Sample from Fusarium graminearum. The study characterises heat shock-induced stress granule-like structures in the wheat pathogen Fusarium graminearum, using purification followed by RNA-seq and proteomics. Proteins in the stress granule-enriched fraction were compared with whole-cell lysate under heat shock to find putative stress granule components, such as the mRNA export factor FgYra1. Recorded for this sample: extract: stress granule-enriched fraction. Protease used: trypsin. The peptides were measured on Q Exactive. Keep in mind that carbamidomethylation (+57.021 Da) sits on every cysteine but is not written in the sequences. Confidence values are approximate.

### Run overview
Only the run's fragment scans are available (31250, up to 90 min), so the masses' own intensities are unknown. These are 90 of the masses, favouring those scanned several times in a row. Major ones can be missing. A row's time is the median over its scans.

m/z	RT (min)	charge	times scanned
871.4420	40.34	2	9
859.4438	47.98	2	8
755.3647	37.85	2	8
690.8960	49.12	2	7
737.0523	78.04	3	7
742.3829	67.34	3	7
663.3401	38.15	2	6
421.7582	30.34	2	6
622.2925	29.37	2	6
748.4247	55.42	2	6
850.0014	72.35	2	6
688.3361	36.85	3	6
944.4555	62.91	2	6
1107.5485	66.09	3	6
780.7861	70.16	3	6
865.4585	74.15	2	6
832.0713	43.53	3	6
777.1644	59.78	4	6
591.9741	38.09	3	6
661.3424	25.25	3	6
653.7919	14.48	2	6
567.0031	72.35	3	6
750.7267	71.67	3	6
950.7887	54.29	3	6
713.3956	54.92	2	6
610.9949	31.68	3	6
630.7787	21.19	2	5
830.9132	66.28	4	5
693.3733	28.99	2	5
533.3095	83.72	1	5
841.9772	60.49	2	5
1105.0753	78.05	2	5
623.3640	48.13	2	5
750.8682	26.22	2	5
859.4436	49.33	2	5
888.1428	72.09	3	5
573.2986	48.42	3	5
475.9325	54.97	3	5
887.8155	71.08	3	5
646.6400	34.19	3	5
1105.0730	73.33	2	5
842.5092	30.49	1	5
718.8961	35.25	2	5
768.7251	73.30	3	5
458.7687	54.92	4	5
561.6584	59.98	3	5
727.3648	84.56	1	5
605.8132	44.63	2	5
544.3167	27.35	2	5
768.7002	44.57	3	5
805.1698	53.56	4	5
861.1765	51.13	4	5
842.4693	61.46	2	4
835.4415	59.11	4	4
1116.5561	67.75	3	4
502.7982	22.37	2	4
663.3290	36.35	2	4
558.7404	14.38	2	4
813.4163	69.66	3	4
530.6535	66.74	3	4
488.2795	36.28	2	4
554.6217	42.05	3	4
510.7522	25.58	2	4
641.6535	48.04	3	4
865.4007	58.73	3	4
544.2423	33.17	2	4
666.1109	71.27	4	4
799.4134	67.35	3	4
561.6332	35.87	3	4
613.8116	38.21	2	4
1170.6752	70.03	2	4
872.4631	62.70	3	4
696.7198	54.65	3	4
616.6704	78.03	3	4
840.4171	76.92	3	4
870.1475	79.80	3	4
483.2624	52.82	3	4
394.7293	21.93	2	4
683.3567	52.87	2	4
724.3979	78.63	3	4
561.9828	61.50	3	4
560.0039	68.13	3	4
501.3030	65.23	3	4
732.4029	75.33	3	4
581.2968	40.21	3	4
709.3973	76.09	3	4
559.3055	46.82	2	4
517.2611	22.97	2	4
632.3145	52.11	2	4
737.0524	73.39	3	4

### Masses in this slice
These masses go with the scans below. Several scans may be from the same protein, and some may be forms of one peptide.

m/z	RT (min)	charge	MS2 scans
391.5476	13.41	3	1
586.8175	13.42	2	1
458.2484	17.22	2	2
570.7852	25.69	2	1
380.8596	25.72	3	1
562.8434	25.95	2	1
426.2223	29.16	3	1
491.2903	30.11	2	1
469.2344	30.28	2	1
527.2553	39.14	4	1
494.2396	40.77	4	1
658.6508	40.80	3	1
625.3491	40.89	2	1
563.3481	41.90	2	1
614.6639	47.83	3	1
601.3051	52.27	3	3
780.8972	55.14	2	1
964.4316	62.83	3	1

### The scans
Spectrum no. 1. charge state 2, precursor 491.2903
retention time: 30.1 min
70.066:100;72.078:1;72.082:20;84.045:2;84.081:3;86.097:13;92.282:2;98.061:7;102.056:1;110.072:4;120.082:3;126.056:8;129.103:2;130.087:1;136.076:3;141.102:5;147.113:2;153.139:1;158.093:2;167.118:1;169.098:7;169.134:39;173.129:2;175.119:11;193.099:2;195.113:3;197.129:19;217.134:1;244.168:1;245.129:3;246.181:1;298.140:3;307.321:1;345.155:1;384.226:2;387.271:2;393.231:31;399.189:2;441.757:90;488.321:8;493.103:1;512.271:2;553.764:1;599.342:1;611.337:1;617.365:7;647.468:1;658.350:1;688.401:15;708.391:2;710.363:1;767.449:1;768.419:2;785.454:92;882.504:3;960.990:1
Ion assignments: Imm-P 70.066; Imm-V 72.082; Imm-E-H2O 84.045; Imm-L/I 86.097; Imm-E 102.056; PA-CO internal 141.102; y1-NH3 158.093; PP-CO internal 167.118; PA internal 169.098; a2 169.134; y1 175.119; PP internal 195.113; b2 197.129; PAE internal 298.140; y7-H2O++ 384.226; y3 387.271; y7++ 393.231; PAET internal 399.189; y8++ 441.757; y4 488.321; PAETL internal 512.271; PAETLV internal 611.337; y5 617.365; y6 688.401; b7 708.391; y7-H2O 767.449; y7 785.454; y8 882.504
Sequence: VPPAETLVR
Match confidence: secure
Lower-ranked matches: none in contention

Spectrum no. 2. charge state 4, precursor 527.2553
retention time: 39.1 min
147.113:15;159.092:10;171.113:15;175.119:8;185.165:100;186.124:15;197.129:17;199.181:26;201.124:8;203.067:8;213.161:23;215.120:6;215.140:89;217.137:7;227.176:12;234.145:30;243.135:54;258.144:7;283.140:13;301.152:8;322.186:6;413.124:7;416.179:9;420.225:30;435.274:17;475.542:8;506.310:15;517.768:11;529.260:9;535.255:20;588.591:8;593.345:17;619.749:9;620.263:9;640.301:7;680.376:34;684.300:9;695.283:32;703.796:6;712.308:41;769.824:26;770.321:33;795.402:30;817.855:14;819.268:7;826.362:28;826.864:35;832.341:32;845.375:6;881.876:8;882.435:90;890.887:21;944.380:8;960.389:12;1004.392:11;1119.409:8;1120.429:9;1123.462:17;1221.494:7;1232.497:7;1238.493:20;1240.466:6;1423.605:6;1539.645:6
Ion assignments: y1 147.113; Imm-W 159.092; a2 185.165; GK internal 186.124; IL-CO internal 199.181; b2 213.161; LE-CO internal 215.140; IL internal 227.176; y2 234.145; LE internal 243.135; DGK internal 301.152; HCD internal 413.124; DGKD internal 416.179; y3 420.225; y4 535.255; y9++ 619.749; y5 695.283; y11-NH3++ 703.796; y11++ 712.308; y12++ 769.824; y12++ iso1 770.321; y13-NH3++ 817.855; y13++ 826.362; y13++ iso1 826.864; y6 832.341; y14-H2O++ 881.876; y14++ 890.887; y7 960.389; y8 1123.462; y9 1238.493; y11 1423.605
Sequence: VILELDGKDYQHCDWSK
Match confidence: secure
Lower-ranked matches: none in contention
Apparently also in the isolation window: GLSDSSALFR, charge 2, m/z 526.77; its peaks: b2 171.113; y1 175.119; b3 258.144; y2 322.186; y3 435.274; y4 506.310; y5 593.345; y6 680.376; y7 795.402; y8 882.435

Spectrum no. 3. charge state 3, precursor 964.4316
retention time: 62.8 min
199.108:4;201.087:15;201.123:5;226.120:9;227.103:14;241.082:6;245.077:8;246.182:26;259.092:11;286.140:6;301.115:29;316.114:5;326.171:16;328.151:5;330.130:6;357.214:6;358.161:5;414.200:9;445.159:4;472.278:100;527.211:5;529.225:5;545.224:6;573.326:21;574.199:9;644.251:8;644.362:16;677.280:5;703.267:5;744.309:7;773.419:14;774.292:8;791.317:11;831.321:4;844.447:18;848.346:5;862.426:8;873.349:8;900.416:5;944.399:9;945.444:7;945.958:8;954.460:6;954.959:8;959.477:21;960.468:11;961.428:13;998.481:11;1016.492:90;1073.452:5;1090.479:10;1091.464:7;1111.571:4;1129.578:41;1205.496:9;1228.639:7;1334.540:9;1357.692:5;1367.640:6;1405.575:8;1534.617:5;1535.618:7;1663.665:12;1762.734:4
Ion assignments: TP internal 199.108; EA internal 201.087; PE internal 227.103; EE-H2O internal 241.082; ED internal 245.077; y2 246.182; EE internal 259.092; IGD internal 286.140; b3 301.115; DEA internal 316.114; PEV internal 326.171; TPE internal 328.151; EAE internal 330.130; y3-H2O 357.214; EID internal 358.161; b4 414.200; EDEA internal 445.159; y4 472.278; b5 529.225; y5 573.326; b6 644.251; y6 644.362; b7-NH3 774.292; b7 791.317; b8-NH3 831.321; y8 844.447; b8 848.346; b9-NH3 944.399; y9 959.477; b9 961.428; y10-H2O 998.481; y10 1016.492; b10-NH3 1073.452; b10 1090.479; y11-H2O 1111.571; y11 1129.578; b11 1205.496; y12 1228.639; b12 1334.540; y13 1357.692; b13 1405.575; b14 1534.617; b14 iso1 1535.618; b15 1663.665; b16 1762.734
Sequence: NGEIDDFGLEDEAEEVIGDAEATPEVK
Match confidence: probable
Lower-ranked matches: none in contention

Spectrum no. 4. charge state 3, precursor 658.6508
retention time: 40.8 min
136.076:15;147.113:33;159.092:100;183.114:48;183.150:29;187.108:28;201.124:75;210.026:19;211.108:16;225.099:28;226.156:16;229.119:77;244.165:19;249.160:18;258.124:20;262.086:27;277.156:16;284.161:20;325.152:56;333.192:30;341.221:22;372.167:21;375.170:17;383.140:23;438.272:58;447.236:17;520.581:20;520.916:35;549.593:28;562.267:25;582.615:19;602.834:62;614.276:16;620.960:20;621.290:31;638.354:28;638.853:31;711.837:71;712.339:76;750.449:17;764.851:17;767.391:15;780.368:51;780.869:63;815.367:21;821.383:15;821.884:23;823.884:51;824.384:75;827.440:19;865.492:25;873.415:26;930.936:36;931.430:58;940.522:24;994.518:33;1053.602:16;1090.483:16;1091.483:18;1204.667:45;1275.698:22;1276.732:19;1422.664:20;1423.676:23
Ion assignments: y1 147.113; Imm-W 159.092; a2 201.124; b2-H2O 211.108; b2 229.119; y2 333.192; y3 447.236; y13+++ 549.593; y8++ 562.267; y14+++ 582.615; y15+++ 620.960; y15+++ iso1 621.290; y11++ 711.837; y11++ iso1 712.339; y12++ 780.368; y12++ iso1 780.869; y13-NH3++ 815.367; b14++ 821.383; b14++ iso1 821.884; y13++ 823.884; y13++ iso1 824.384; y14++ 873.415; y15++ 930.936; y15++ iso1 931.430; y11 1422.664; y11 iso1 1423.676
Sequence: IDVSHGLEDREFENWK
Match confidence: secure
Lower-ranked matches: none in contention

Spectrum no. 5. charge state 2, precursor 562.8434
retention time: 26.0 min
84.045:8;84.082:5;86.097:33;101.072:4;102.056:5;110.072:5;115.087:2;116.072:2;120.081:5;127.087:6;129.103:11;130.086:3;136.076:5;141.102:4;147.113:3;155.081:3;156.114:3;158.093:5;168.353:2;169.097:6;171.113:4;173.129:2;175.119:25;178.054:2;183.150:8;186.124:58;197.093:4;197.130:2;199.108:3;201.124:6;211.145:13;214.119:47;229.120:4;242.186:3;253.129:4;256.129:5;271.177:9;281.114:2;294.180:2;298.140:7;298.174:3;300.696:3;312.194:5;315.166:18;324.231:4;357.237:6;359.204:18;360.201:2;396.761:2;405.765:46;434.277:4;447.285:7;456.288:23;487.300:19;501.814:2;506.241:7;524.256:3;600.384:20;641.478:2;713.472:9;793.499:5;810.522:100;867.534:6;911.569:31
Ion assignments: Imm-K-NH3 84.082; Imm-L/I 86.097; y1-NH3 158.093; TP-CO internal 171.113; VT-CO internal 173.129; y1 175.119; PL-CO internal 183.150; a2 186.124; b2-NH3 197.093; TP internal 199.108; VT internal 201.124; PL internal 211.145; b2 214.119; IK internal 242.186; TPL-H2O internal 294.180; b3-NH3 298.140; y5++ 300.696; TPL internal 312.194; b3 315.166; PLI internal 324.231; y6++ 357.237; y3 359.204; y7-H2O++ 396.761; y7++ 405.765; y8-H2O++ 447.285; y8++ 456.288; y4 487.300; y5 600.384; y6 713.472; y7-NH3 793.499; y7 810.522; y8 911.569
Sequence: NVTPLIKPSR
Match confidence: secure
Lower-ranked matches: none in contention

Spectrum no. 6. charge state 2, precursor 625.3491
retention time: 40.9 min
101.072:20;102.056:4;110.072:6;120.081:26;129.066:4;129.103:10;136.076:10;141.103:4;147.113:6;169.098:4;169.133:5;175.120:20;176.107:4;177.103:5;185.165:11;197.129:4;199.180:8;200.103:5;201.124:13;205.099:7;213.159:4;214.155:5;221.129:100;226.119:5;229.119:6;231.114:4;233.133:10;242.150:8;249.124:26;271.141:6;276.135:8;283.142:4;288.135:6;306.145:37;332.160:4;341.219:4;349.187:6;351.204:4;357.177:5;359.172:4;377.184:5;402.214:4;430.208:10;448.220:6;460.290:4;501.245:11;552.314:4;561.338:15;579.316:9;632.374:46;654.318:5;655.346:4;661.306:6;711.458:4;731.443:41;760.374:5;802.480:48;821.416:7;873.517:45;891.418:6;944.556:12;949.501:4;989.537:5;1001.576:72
Ion assignments: GA-CO internal 101.072; Imm-F 120.081; GA internal 129.066; y1 175.120; FG-CO internal 177.103; GAA internal 200.103; FG internal 205.099; a2 221.129; b2-H2O 231.114; AAV internal 242.150; b2 249.124; GAAA internal 271.141; FGA internal 276.135; b3-H2O 288.135; b3 306.145; a4 349.187; b4-H2O 359.172; b4 377.184; b5-H2O 430.208; b5 448.220; y4 460.290; b6-H2O 501.245; y5 561.338; y6 632.374; y7 731.443; y8 802.480; y9 873.517; y10 944.556; y11 1001.576
Sequence: TFGAAAVATTIAR
Match confidence: secure
Lower-ranked matches: none in contention

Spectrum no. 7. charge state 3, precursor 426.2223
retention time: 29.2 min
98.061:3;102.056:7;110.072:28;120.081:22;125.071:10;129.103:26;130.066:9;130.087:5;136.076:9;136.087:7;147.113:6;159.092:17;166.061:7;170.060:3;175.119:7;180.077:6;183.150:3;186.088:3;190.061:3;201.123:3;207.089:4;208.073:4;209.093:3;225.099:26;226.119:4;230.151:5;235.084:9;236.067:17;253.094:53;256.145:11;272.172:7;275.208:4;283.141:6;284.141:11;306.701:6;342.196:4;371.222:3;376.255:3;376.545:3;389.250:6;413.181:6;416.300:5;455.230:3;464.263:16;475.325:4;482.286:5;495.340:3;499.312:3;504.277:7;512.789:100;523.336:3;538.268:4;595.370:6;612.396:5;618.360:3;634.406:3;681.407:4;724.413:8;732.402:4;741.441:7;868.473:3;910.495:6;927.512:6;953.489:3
Ion assignments: Imm-E 102.056; Imm-H 110.072; Imm-W 159.092; y1 175.119; a2 225.099; b2-H2O 235.084; b2 253.094; PW-CO internal 256.145; y2 272.172; PW internal 284.141; y5++ 306.701; y8+++ 342.196; y6++ 371.222; PWE internal 413.181; y7++ 464.263; y4-NH3 482.286; y4 499.312; y8-NH3++ 504.277; y8++ 512.789; y5-NH3 595.370; y5 612.396; y6-NH3 724.413; y6 741.441; y7-NH3 910.495; y7 927.512
Sequence: DHPWELARPR
Match confidence: secure
Lower-ranked matches: none in contention

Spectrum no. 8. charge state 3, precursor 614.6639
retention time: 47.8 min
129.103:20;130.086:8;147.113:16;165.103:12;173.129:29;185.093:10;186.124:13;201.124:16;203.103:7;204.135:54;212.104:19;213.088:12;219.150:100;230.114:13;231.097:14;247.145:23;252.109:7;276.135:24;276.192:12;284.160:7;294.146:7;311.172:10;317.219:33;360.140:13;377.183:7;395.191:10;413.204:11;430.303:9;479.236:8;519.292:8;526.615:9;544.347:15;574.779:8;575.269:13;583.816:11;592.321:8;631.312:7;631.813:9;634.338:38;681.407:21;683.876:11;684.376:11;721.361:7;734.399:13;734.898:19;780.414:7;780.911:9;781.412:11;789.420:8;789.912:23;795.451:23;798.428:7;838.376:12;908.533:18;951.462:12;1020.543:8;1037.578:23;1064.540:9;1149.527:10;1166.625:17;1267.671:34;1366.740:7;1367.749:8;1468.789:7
Ion assignments: y1-H2O 129.103; y1-NH3 130.086; y1 147.113; TV-CO internal 173.129; y2-H2O 186.124; TV internal 201.124; TE-CO internal 203.103; y2 204.135; QT-H2O internal 212.104; TE-H2O internal 213.088; a2 219.150; QT internal 230.114; TE internal 231.097; b2 247.145; NH internal 252.109; FQ internal 276.135; y3 317.219; TEE internal 360.140; FQT internal 377.183; y4 430.303; LNHN internal 479.236; y9++ 519.292; y5 544.347; y10++ 583.816; y11++ 634.338; y6 681.407; y12++ 683.876; y12++ iso1 684.376; y13++ 734.399; y13++ iso1 734.898; y14-H2O++ 789.420; y14-NH3++ 789.912; y7 795.451; y14++ 798.428; y8 908.533; y9-NH3 1020.543; y9 1037.578; y10 1166.625; y11 1267.671; y12 1366.740; y12 iso1 1367.749
Sequence: VFQTVTEELNHNILGK
Match confidence: secure
Lower-ranked matches: none in contention

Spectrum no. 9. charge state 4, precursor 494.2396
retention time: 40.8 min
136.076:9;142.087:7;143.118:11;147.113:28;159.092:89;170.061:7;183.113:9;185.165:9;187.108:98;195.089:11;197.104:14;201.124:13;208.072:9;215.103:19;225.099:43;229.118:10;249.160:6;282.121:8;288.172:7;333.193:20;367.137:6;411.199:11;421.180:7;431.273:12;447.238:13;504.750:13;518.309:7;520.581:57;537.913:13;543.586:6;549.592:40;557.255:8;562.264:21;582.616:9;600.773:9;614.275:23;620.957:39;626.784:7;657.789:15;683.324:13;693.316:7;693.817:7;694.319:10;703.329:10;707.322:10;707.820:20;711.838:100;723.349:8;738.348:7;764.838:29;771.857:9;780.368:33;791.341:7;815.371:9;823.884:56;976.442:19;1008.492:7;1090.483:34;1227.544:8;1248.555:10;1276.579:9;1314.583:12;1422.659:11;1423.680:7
Same neutral mass as scan 4, in a different charge state and at about the same time. Shared peaks include that scan's y8++, y11, y11++, y12++, y13++, y13+++, y14+++ and y15+++.
Ion assignments: y1 147.113; Imm-W 159.092; VS internal 187.108; HG internal 195.089; SH-CO internal 197.104; a2 201.124; DV internal 215.103; SH internal 225.099; b2 229.118; SHG internal 282.121; y2 333.193; y3 447.238; y7++ 504.750; y12+++ 520.581; y13+++ 549.592; y8++ 562.264; y14+++ 582.616; y15+++ 620.957; y9++ 626.784; y10++ 683.324; y11-NH3++ 703.329; y11++ 711.838; y5 723.349; y12-NH3++ 771.857; y12++ 780.368; y13-NH3++ 815.371; y13++ 823.884; y7 1008.492; y11 1422.659
Sequence: IDVSHGLEDREFENWK
Match confidence: secure
Lower-ranked matches: none in contention

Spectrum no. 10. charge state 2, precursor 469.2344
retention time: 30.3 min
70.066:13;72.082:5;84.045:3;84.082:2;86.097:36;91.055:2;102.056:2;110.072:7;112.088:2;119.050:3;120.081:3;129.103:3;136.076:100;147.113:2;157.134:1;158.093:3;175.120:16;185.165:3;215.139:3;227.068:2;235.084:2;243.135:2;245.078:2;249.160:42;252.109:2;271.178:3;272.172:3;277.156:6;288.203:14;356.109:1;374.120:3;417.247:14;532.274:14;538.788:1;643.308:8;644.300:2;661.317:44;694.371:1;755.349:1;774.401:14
Ion assignments: Imm-E-H2O 84.045; Imm-L/I 86.097; Imm-E 102.056; Imm-R-NH3 112.088; Imm-Y 136.076; y1-NH3 158.093; y1 175.120; LE-CO internal 215.139; ED-H2O internal 227.068; LE internal 243.135; ED internal 245.078; a2 249.160; y2-NH3 271.178; b2 277.156; y2 288.203; EDE-H2O internal 356.109; EDE internal 374.120; y3 417.247; y4 532.274; y5-H2O 643.308; y5 661.317; y6 774.401
Sequence: YLEDELR
Match confidence: secure
Lower-ranked matches: none in contention

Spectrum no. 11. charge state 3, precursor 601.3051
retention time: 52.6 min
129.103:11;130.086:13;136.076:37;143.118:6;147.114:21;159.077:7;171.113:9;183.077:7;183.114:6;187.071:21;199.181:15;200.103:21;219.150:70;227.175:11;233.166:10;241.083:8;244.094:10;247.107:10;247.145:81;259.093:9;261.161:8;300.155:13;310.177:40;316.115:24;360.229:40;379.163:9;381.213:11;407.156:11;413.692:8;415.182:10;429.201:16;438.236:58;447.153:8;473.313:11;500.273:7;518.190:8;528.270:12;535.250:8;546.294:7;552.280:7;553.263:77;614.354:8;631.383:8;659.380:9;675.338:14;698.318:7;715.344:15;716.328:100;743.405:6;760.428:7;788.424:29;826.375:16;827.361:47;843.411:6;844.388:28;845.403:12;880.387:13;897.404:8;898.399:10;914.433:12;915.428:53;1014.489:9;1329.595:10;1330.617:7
Ion assignments: nothing assigned
Sequence: not identified
Some peaks fit a peptide that may have been co-isolated: VFILGEEVAQYNGAYK, charge 3, m/z 600.98; its peaks: y1 147.114; b2 247.145; y2 310.177; b3 360.229; y3 381.213; y4 438.236; b4 473.313; y5 552.280; b6 659.380; y6 715.344; b7 788.424; y8 914.433

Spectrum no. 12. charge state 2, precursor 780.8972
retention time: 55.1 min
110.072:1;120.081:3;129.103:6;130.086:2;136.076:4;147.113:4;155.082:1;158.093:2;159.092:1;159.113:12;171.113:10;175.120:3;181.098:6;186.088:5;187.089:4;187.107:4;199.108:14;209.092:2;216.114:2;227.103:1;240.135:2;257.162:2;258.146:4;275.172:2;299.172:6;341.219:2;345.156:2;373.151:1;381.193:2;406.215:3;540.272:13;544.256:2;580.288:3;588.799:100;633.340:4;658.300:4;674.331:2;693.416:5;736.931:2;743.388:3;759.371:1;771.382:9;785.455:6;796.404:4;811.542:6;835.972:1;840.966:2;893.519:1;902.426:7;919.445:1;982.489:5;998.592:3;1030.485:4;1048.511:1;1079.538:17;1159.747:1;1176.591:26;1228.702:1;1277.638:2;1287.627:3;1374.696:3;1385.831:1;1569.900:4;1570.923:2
Ion assignments: y1-H2O 129.103; y1-NH3 130.086; Imm-Y 136.076; y1 147.113; Imm-W 159.092; a2 159.113; PT-CO internal 171.113; PT-H2O internal 181.098; b2 187.107; PT internal 199.108; y2-H2O 257.162; y2-NH3 258.146; y2 275.172; PPW internal 381.193; y3 406.215; y8++ 540.272; PPWY internal 544.256; y9-NH3++ 580.288; y9++ 588.799; y5 633.340; PPWYN internal 658.300; PWYNI internal 674.331; PPWYNI internal 771.382; y6 796.404; y7 982.489; y8 1079.538; y9 1176.591; y10 1277.638; y11 1374.696
Sequence: SVPTPPWYNIMQK
Match confidence: secure
Lower-ranked matches: none in contention

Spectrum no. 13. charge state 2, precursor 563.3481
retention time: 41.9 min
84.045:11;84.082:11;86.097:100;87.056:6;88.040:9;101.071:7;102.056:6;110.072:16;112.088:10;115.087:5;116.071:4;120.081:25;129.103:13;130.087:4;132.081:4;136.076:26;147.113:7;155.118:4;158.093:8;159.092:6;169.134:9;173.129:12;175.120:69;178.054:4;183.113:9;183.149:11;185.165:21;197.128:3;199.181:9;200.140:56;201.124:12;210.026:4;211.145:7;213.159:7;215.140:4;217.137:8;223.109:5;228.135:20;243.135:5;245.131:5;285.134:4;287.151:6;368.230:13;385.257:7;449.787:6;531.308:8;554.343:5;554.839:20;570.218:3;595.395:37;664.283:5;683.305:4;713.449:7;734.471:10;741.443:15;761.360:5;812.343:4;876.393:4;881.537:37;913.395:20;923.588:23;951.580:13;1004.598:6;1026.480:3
Ion assignments: Imm-L/I 86.097; a1 87.056; Imm-R-NH3 112.088; Imm-F 120.081; y1-NH3 158.093; y1 175.120; PL-CO internal 183.149; a2 200.140; PL internal 211.145; b2 228.135; y3-NH3 368.230; y3 385.257; y7++ 449.787; b4 531.308; prec-H2O++ 554.343; prec-NH3++ 554.839; y5 595.395; a6 713.449; y6-NH3 734.471; b6 741.443; y7-NH3 881.537; a8 923.588; b8 951.580
Sequence: NIFRPLPIR
Match confidence: probable
Lower-ranked matches: none in contention

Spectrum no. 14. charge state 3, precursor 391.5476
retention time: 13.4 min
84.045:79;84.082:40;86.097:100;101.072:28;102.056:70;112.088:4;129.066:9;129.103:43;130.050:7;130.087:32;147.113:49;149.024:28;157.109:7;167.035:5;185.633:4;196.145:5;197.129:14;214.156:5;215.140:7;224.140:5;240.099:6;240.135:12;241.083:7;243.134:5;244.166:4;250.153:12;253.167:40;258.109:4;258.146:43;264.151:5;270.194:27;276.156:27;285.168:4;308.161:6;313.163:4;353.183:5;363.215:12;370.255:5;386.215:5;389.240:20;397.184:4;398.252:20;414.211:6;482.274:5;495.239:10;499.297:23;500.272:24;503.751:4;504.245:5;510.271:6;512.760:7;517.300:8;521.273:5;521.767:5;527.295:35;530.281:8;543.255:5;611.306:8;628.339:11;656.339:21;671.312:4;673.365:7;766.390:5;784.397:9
Ion assignments: Imm-E-H2O 84.045; Imm-K-NH3 84.082; Imm-L/I 86.097; Imm-Q 101.072; Imm-E 102.056; Imm-R-NH3 112.088; y1-H2O 129.103; y1-NH3 130.087; y1 147.113; IE-CO internal 215.140; QE-H2O internal 240.099; IE internal 243.134; b2-NH3 253.167; QE internal 258.109; y2-H2O 258.146; b4++ 264.151; b2 270.194; y2 276.156; RQ internal 285.168; a3 370.255; y3 389.240; b3 398.252; RQE internal 414.211; a4 499.297; y4-NH3 500.272; b4-NH3 510.271; y4 517.300; y8-H2O++ 521.273; y8-NH3++ 521.767; b4 527.295; y8++ 530.281; RQEE internal 543.255; a5 628.339; b5 656.339; b6-H2O 766.390; b6 784.397
Sequence: LRQEEQIEK
Match confidence: secure
Lower-ranked matches: none in contention

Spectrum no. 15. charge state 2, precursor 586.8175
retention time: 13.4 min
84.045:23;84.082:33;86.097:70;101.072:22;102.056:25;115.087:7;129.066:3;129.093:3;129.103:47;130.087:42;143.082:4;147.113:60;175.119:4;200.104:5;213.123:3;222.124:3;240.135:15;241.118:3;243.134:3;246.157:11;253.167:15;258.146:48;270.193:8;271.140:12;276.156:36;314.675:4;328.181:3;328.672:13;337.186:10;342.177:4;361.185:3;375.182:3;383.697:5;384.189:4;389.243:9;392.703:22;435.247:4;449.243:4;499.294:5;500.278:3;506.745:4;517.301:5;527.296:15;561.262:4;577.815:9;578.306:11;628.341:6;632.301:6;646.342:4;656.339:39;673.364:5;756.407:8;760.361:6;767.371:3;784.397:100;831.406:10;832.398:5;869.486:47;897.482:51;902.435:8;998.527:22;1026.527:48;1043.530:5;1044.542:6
Same neutral mass as scan 14, in a different charge state and at about the same time. The peaks in common include that scan's b2, b4, b5, b6, y1, y2, y3 and y4.
Ion assignments: Imm-E-H2O 84.045; Imm-K-NH3 84.082; Imm-L/I 86.097; Imm-Q 101.072; Imm-E 102.056; y1-H2O 129.103; y1-NH3 130.087; y1 147.113; IE internal 243.134; b2-NH3 253.167; y2-H2O 258.146; b2 270.193; y2 276.156; b5++ 328.672; b6-H2O++ 383.697; b6-NH3++ 384.189; y3 389.243; b6++ 392.703; b7++ 449.243; y4-H2O 499.294; y4-NH3 500.278; y4 517.301; b4 527.296; prec-H2O++ 577.815; prec-NH3++ 578.306; a5 628.341; y5 646.342; b5 656.339; a6 756.407; b6-NH3 767.371; b6 784.397; a7 869.486; b7 897.482; a8 998.527; b8 1026.527
Sequence: LRQEEQIEK
Match confidence: secure
Lower-ranked matches: none in contention

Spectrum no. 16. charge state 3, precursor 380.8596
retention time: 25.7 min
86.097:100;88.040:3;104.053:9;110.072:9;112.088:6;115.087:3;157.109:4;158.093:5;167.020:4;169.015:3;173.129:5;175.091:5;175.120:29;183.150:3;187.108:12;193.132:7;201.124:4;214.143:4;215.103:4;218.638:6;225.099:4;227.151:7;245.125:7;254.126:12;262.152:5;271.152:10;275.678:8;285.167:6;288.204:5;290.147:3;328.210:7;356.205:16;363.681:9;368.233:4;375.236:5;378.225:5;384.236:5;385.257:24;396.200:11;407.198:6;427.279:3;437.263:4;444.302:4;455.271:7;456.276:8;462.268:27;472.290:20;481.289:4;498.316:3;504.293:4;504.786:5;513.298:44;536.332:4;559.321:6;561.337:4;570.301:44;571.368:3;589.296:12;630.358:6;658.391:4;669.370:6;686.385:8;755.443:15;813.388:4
Compared with scan 9, this peptide measures about 833.37 Da lighter. Shifted by that mass, divided by the ion's charge: that scan's y7 to 175.120 (y1 here), y11 to 589.296 (y5 here), y12++ to 363.681 (y6++ here), y13++ to 407.198 (y7++ here).
Ion assignments: Imm-L/I 86.097; Imm-D 88.040; Imm-H 110.072; Imm-R-NH3 112.088; y1-H2O 157.109; y1-NH3 158.093; y1 175.120; a2 201.124; y2 290.147; y6++ 363.681; y7++ 407.198; y5 589.296; y7 813.388
Sequence: IDVSHGLEDR
Match confidence: secure
Lower-ranked matches: none in contention
Apparently also in the isolation window: INRPPVSLSR, charge 3, m/z 380.23; its peaks: y2 262.152; y3 375.236; b3 384.236; y4 462.268; b4 481.289; y5 561.337; y6 658.391; y7 755.443

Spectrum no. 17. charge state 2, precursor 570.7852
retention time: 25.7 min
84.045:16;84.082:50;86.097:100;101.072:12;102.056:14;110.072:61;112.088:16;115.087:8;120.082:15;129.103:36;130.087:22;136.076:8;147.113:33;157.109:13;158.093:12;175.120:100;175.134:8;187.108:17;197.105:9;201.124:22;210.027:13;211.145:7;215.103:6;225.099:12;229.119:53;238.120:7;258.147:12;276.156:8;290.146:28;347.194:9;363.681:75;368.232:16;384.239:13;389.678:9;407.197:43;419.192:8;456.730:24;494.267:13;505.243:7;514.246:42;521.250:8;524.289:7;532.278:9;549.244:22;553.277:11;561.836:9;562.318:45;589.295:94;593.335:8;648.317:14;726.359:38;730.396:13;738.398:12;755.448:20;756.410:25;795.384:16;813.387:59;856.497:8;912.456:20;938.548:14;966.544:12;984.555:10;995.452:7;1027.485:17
Same neutral mass as scan 16, at another charge and at about the same time. Recurring here: that scan's y1, y2, y5, y6++, y7 and y7++.
Ion assignments: Imm-E-H2O 84.045; Imm-L/I 86.097; Imm-E 102.056; Imm-H 110.072; Imm-R-NH3 112.088; y1-H2O 157.109; y1-NH3 158.093; y1 175.120; VS internal 187.108; SH-CO internal 197.105; a2 201.124; DV internal 215.103; SH internal 225.099; b2 229.119; y2 290.146; y6++ 363.681; y7++ 407.197; y3 419.192; y8++ 456.730; y9-H2O++ 505.243; y9++ 514.246; y4 532.278; y5 589.295; y6 726.359; y7-H2O 795.384; y7 813.387; y8 912.456; y9 1027.485
Sequence: IDVSHGLEDR
Match confidence: secure
Lower-ranked matches: none in contention

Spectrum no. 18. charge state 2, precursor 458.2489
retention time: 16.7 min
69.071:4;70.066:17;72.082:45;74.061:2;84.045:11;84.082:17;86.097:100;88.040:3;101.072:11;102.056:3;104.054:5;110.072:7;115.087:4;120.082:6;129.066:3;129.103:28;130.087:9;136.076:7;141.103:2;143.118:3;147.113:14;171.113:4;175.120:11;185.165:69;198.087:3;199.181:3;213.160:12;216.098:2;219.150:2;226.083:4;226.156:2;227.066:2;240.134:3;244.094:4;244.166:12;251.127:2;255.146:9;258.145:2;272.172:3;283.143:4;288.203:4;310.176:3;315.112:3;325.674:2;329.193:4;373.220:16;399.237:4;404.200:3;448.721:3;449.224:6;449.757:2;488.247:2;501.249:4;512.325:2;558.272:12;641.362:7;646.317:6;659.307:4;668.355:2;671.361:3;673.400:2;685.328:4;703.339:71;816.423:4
Ion assignments: Imm-P 70.066; Imm-V 72.082; Imm-T 74.061; Imm-L/I 86.097; Imm-D 88.040; IG-CO internal 143.118; IG internal 171.113; y1 175.120; a2 185.165; GGT-H2O internal 198.087; b2 213.160; GGT internal 216.098; y2-NH3 255.146; y2 272.172; y3 373.220; y4 488.247; y6 646.317; y7-H2O 685.328; y7 703.339; y8 816.423
Sequence: VIGGTDTPR
Match confidence: secure
Lower-ranked matches: none in contention

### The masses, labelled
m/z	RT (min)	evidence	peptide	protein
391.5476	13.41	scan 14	LRQEEQIEK	Small ribosomal subunit protein mS23 (A0A4E9DKH5)
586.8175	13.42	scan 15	LRQEEQIEK	Small ribosomal subunit protein mS23 (A0A4E9DKH5)
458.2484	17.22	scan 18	VIGGTDTPR	Uncharacterized protein (A0A679P0X8)
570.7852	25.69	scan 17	IDVSHGLEDR	Small ribosomal subunit protein mS23 (A0A4E9DKH5)
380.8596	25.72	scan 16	IDVSHGLEDR	Small ribosomal subunit protein mS23 (A0A4E9DKH5)
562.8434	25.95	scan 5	NVTPLIKPSR	Small ribosomal subunit protein mS23 (A0A4E9DKH5)
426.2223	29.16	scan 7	DHPWELARPR	Small ribosomal subunit protein mS23 (A0A4E9DKH5)
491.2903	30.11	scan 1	VPPAETLVR	Small ribosomal subunit protein mS23 (A0A4E9DKH5)
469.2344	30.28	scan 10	YLEDELR	Small ribosomal subunit protein mS23 (A0A4E9DKH5)
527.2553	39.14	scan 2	VILELDGKDYQHCDWSK	Small ribosomal subunit protein mS23 (A0A4E9DKH5)
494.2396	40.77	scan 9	IDVSHGLEDREFENWK	Small ribosomal subunit protein mS23 (A0A4E9DKH5)
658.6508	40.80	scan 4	IDVSHGLEDREFENWK	Small ribosomal subunit protein mS23 (A0A4E9DKH5)
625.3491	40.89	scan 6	TFGAAAVATTIAR	Uncharacterized protein (A0A679P0X8)
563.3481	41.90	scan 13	NIFRPLPIR	Small ribosomal subunit protein mS23 (A0A4E9DKH5)
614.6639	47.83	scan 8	VFQTVTEELNHNILGK	Small ribosomal subunit protein mS23 (A0A4E9DKH5)
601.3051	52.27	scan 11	unlabelled	-
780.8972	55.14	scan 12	SVPTPPWYNIMQK	Small ribosomal subunit protein mS23 (A0A4E9DKH5)
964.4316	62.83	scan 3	NGEIDDFGLEDEAEEVIGDAEATPEVK	Small ribosomal subunit protein mS23 (A0A4E9DKH5)

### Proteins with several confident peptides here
- Scans 1, 2, 3, 4, 5, 7, 8, 9, 10, 12, 13, 14, 15, 16 and 17: 12 peptides of Small ribosomal subunit protein mS23 (FUG_LOCUS55152, A0A4E9DKH5, Gibberella zeae). These scans cover residues 11-26, 28-59, 67-82, 88-114, 177-185, 204-219 and 234-260 of its 270 residues.
- Scans 6 and 18: 2 peptides of Uncharacterized protein (FUG_LOCUS580822, A0A679P0X8, Gibberella zeae). These scans cover residues 326-338 and 376-384 of its 474 residues.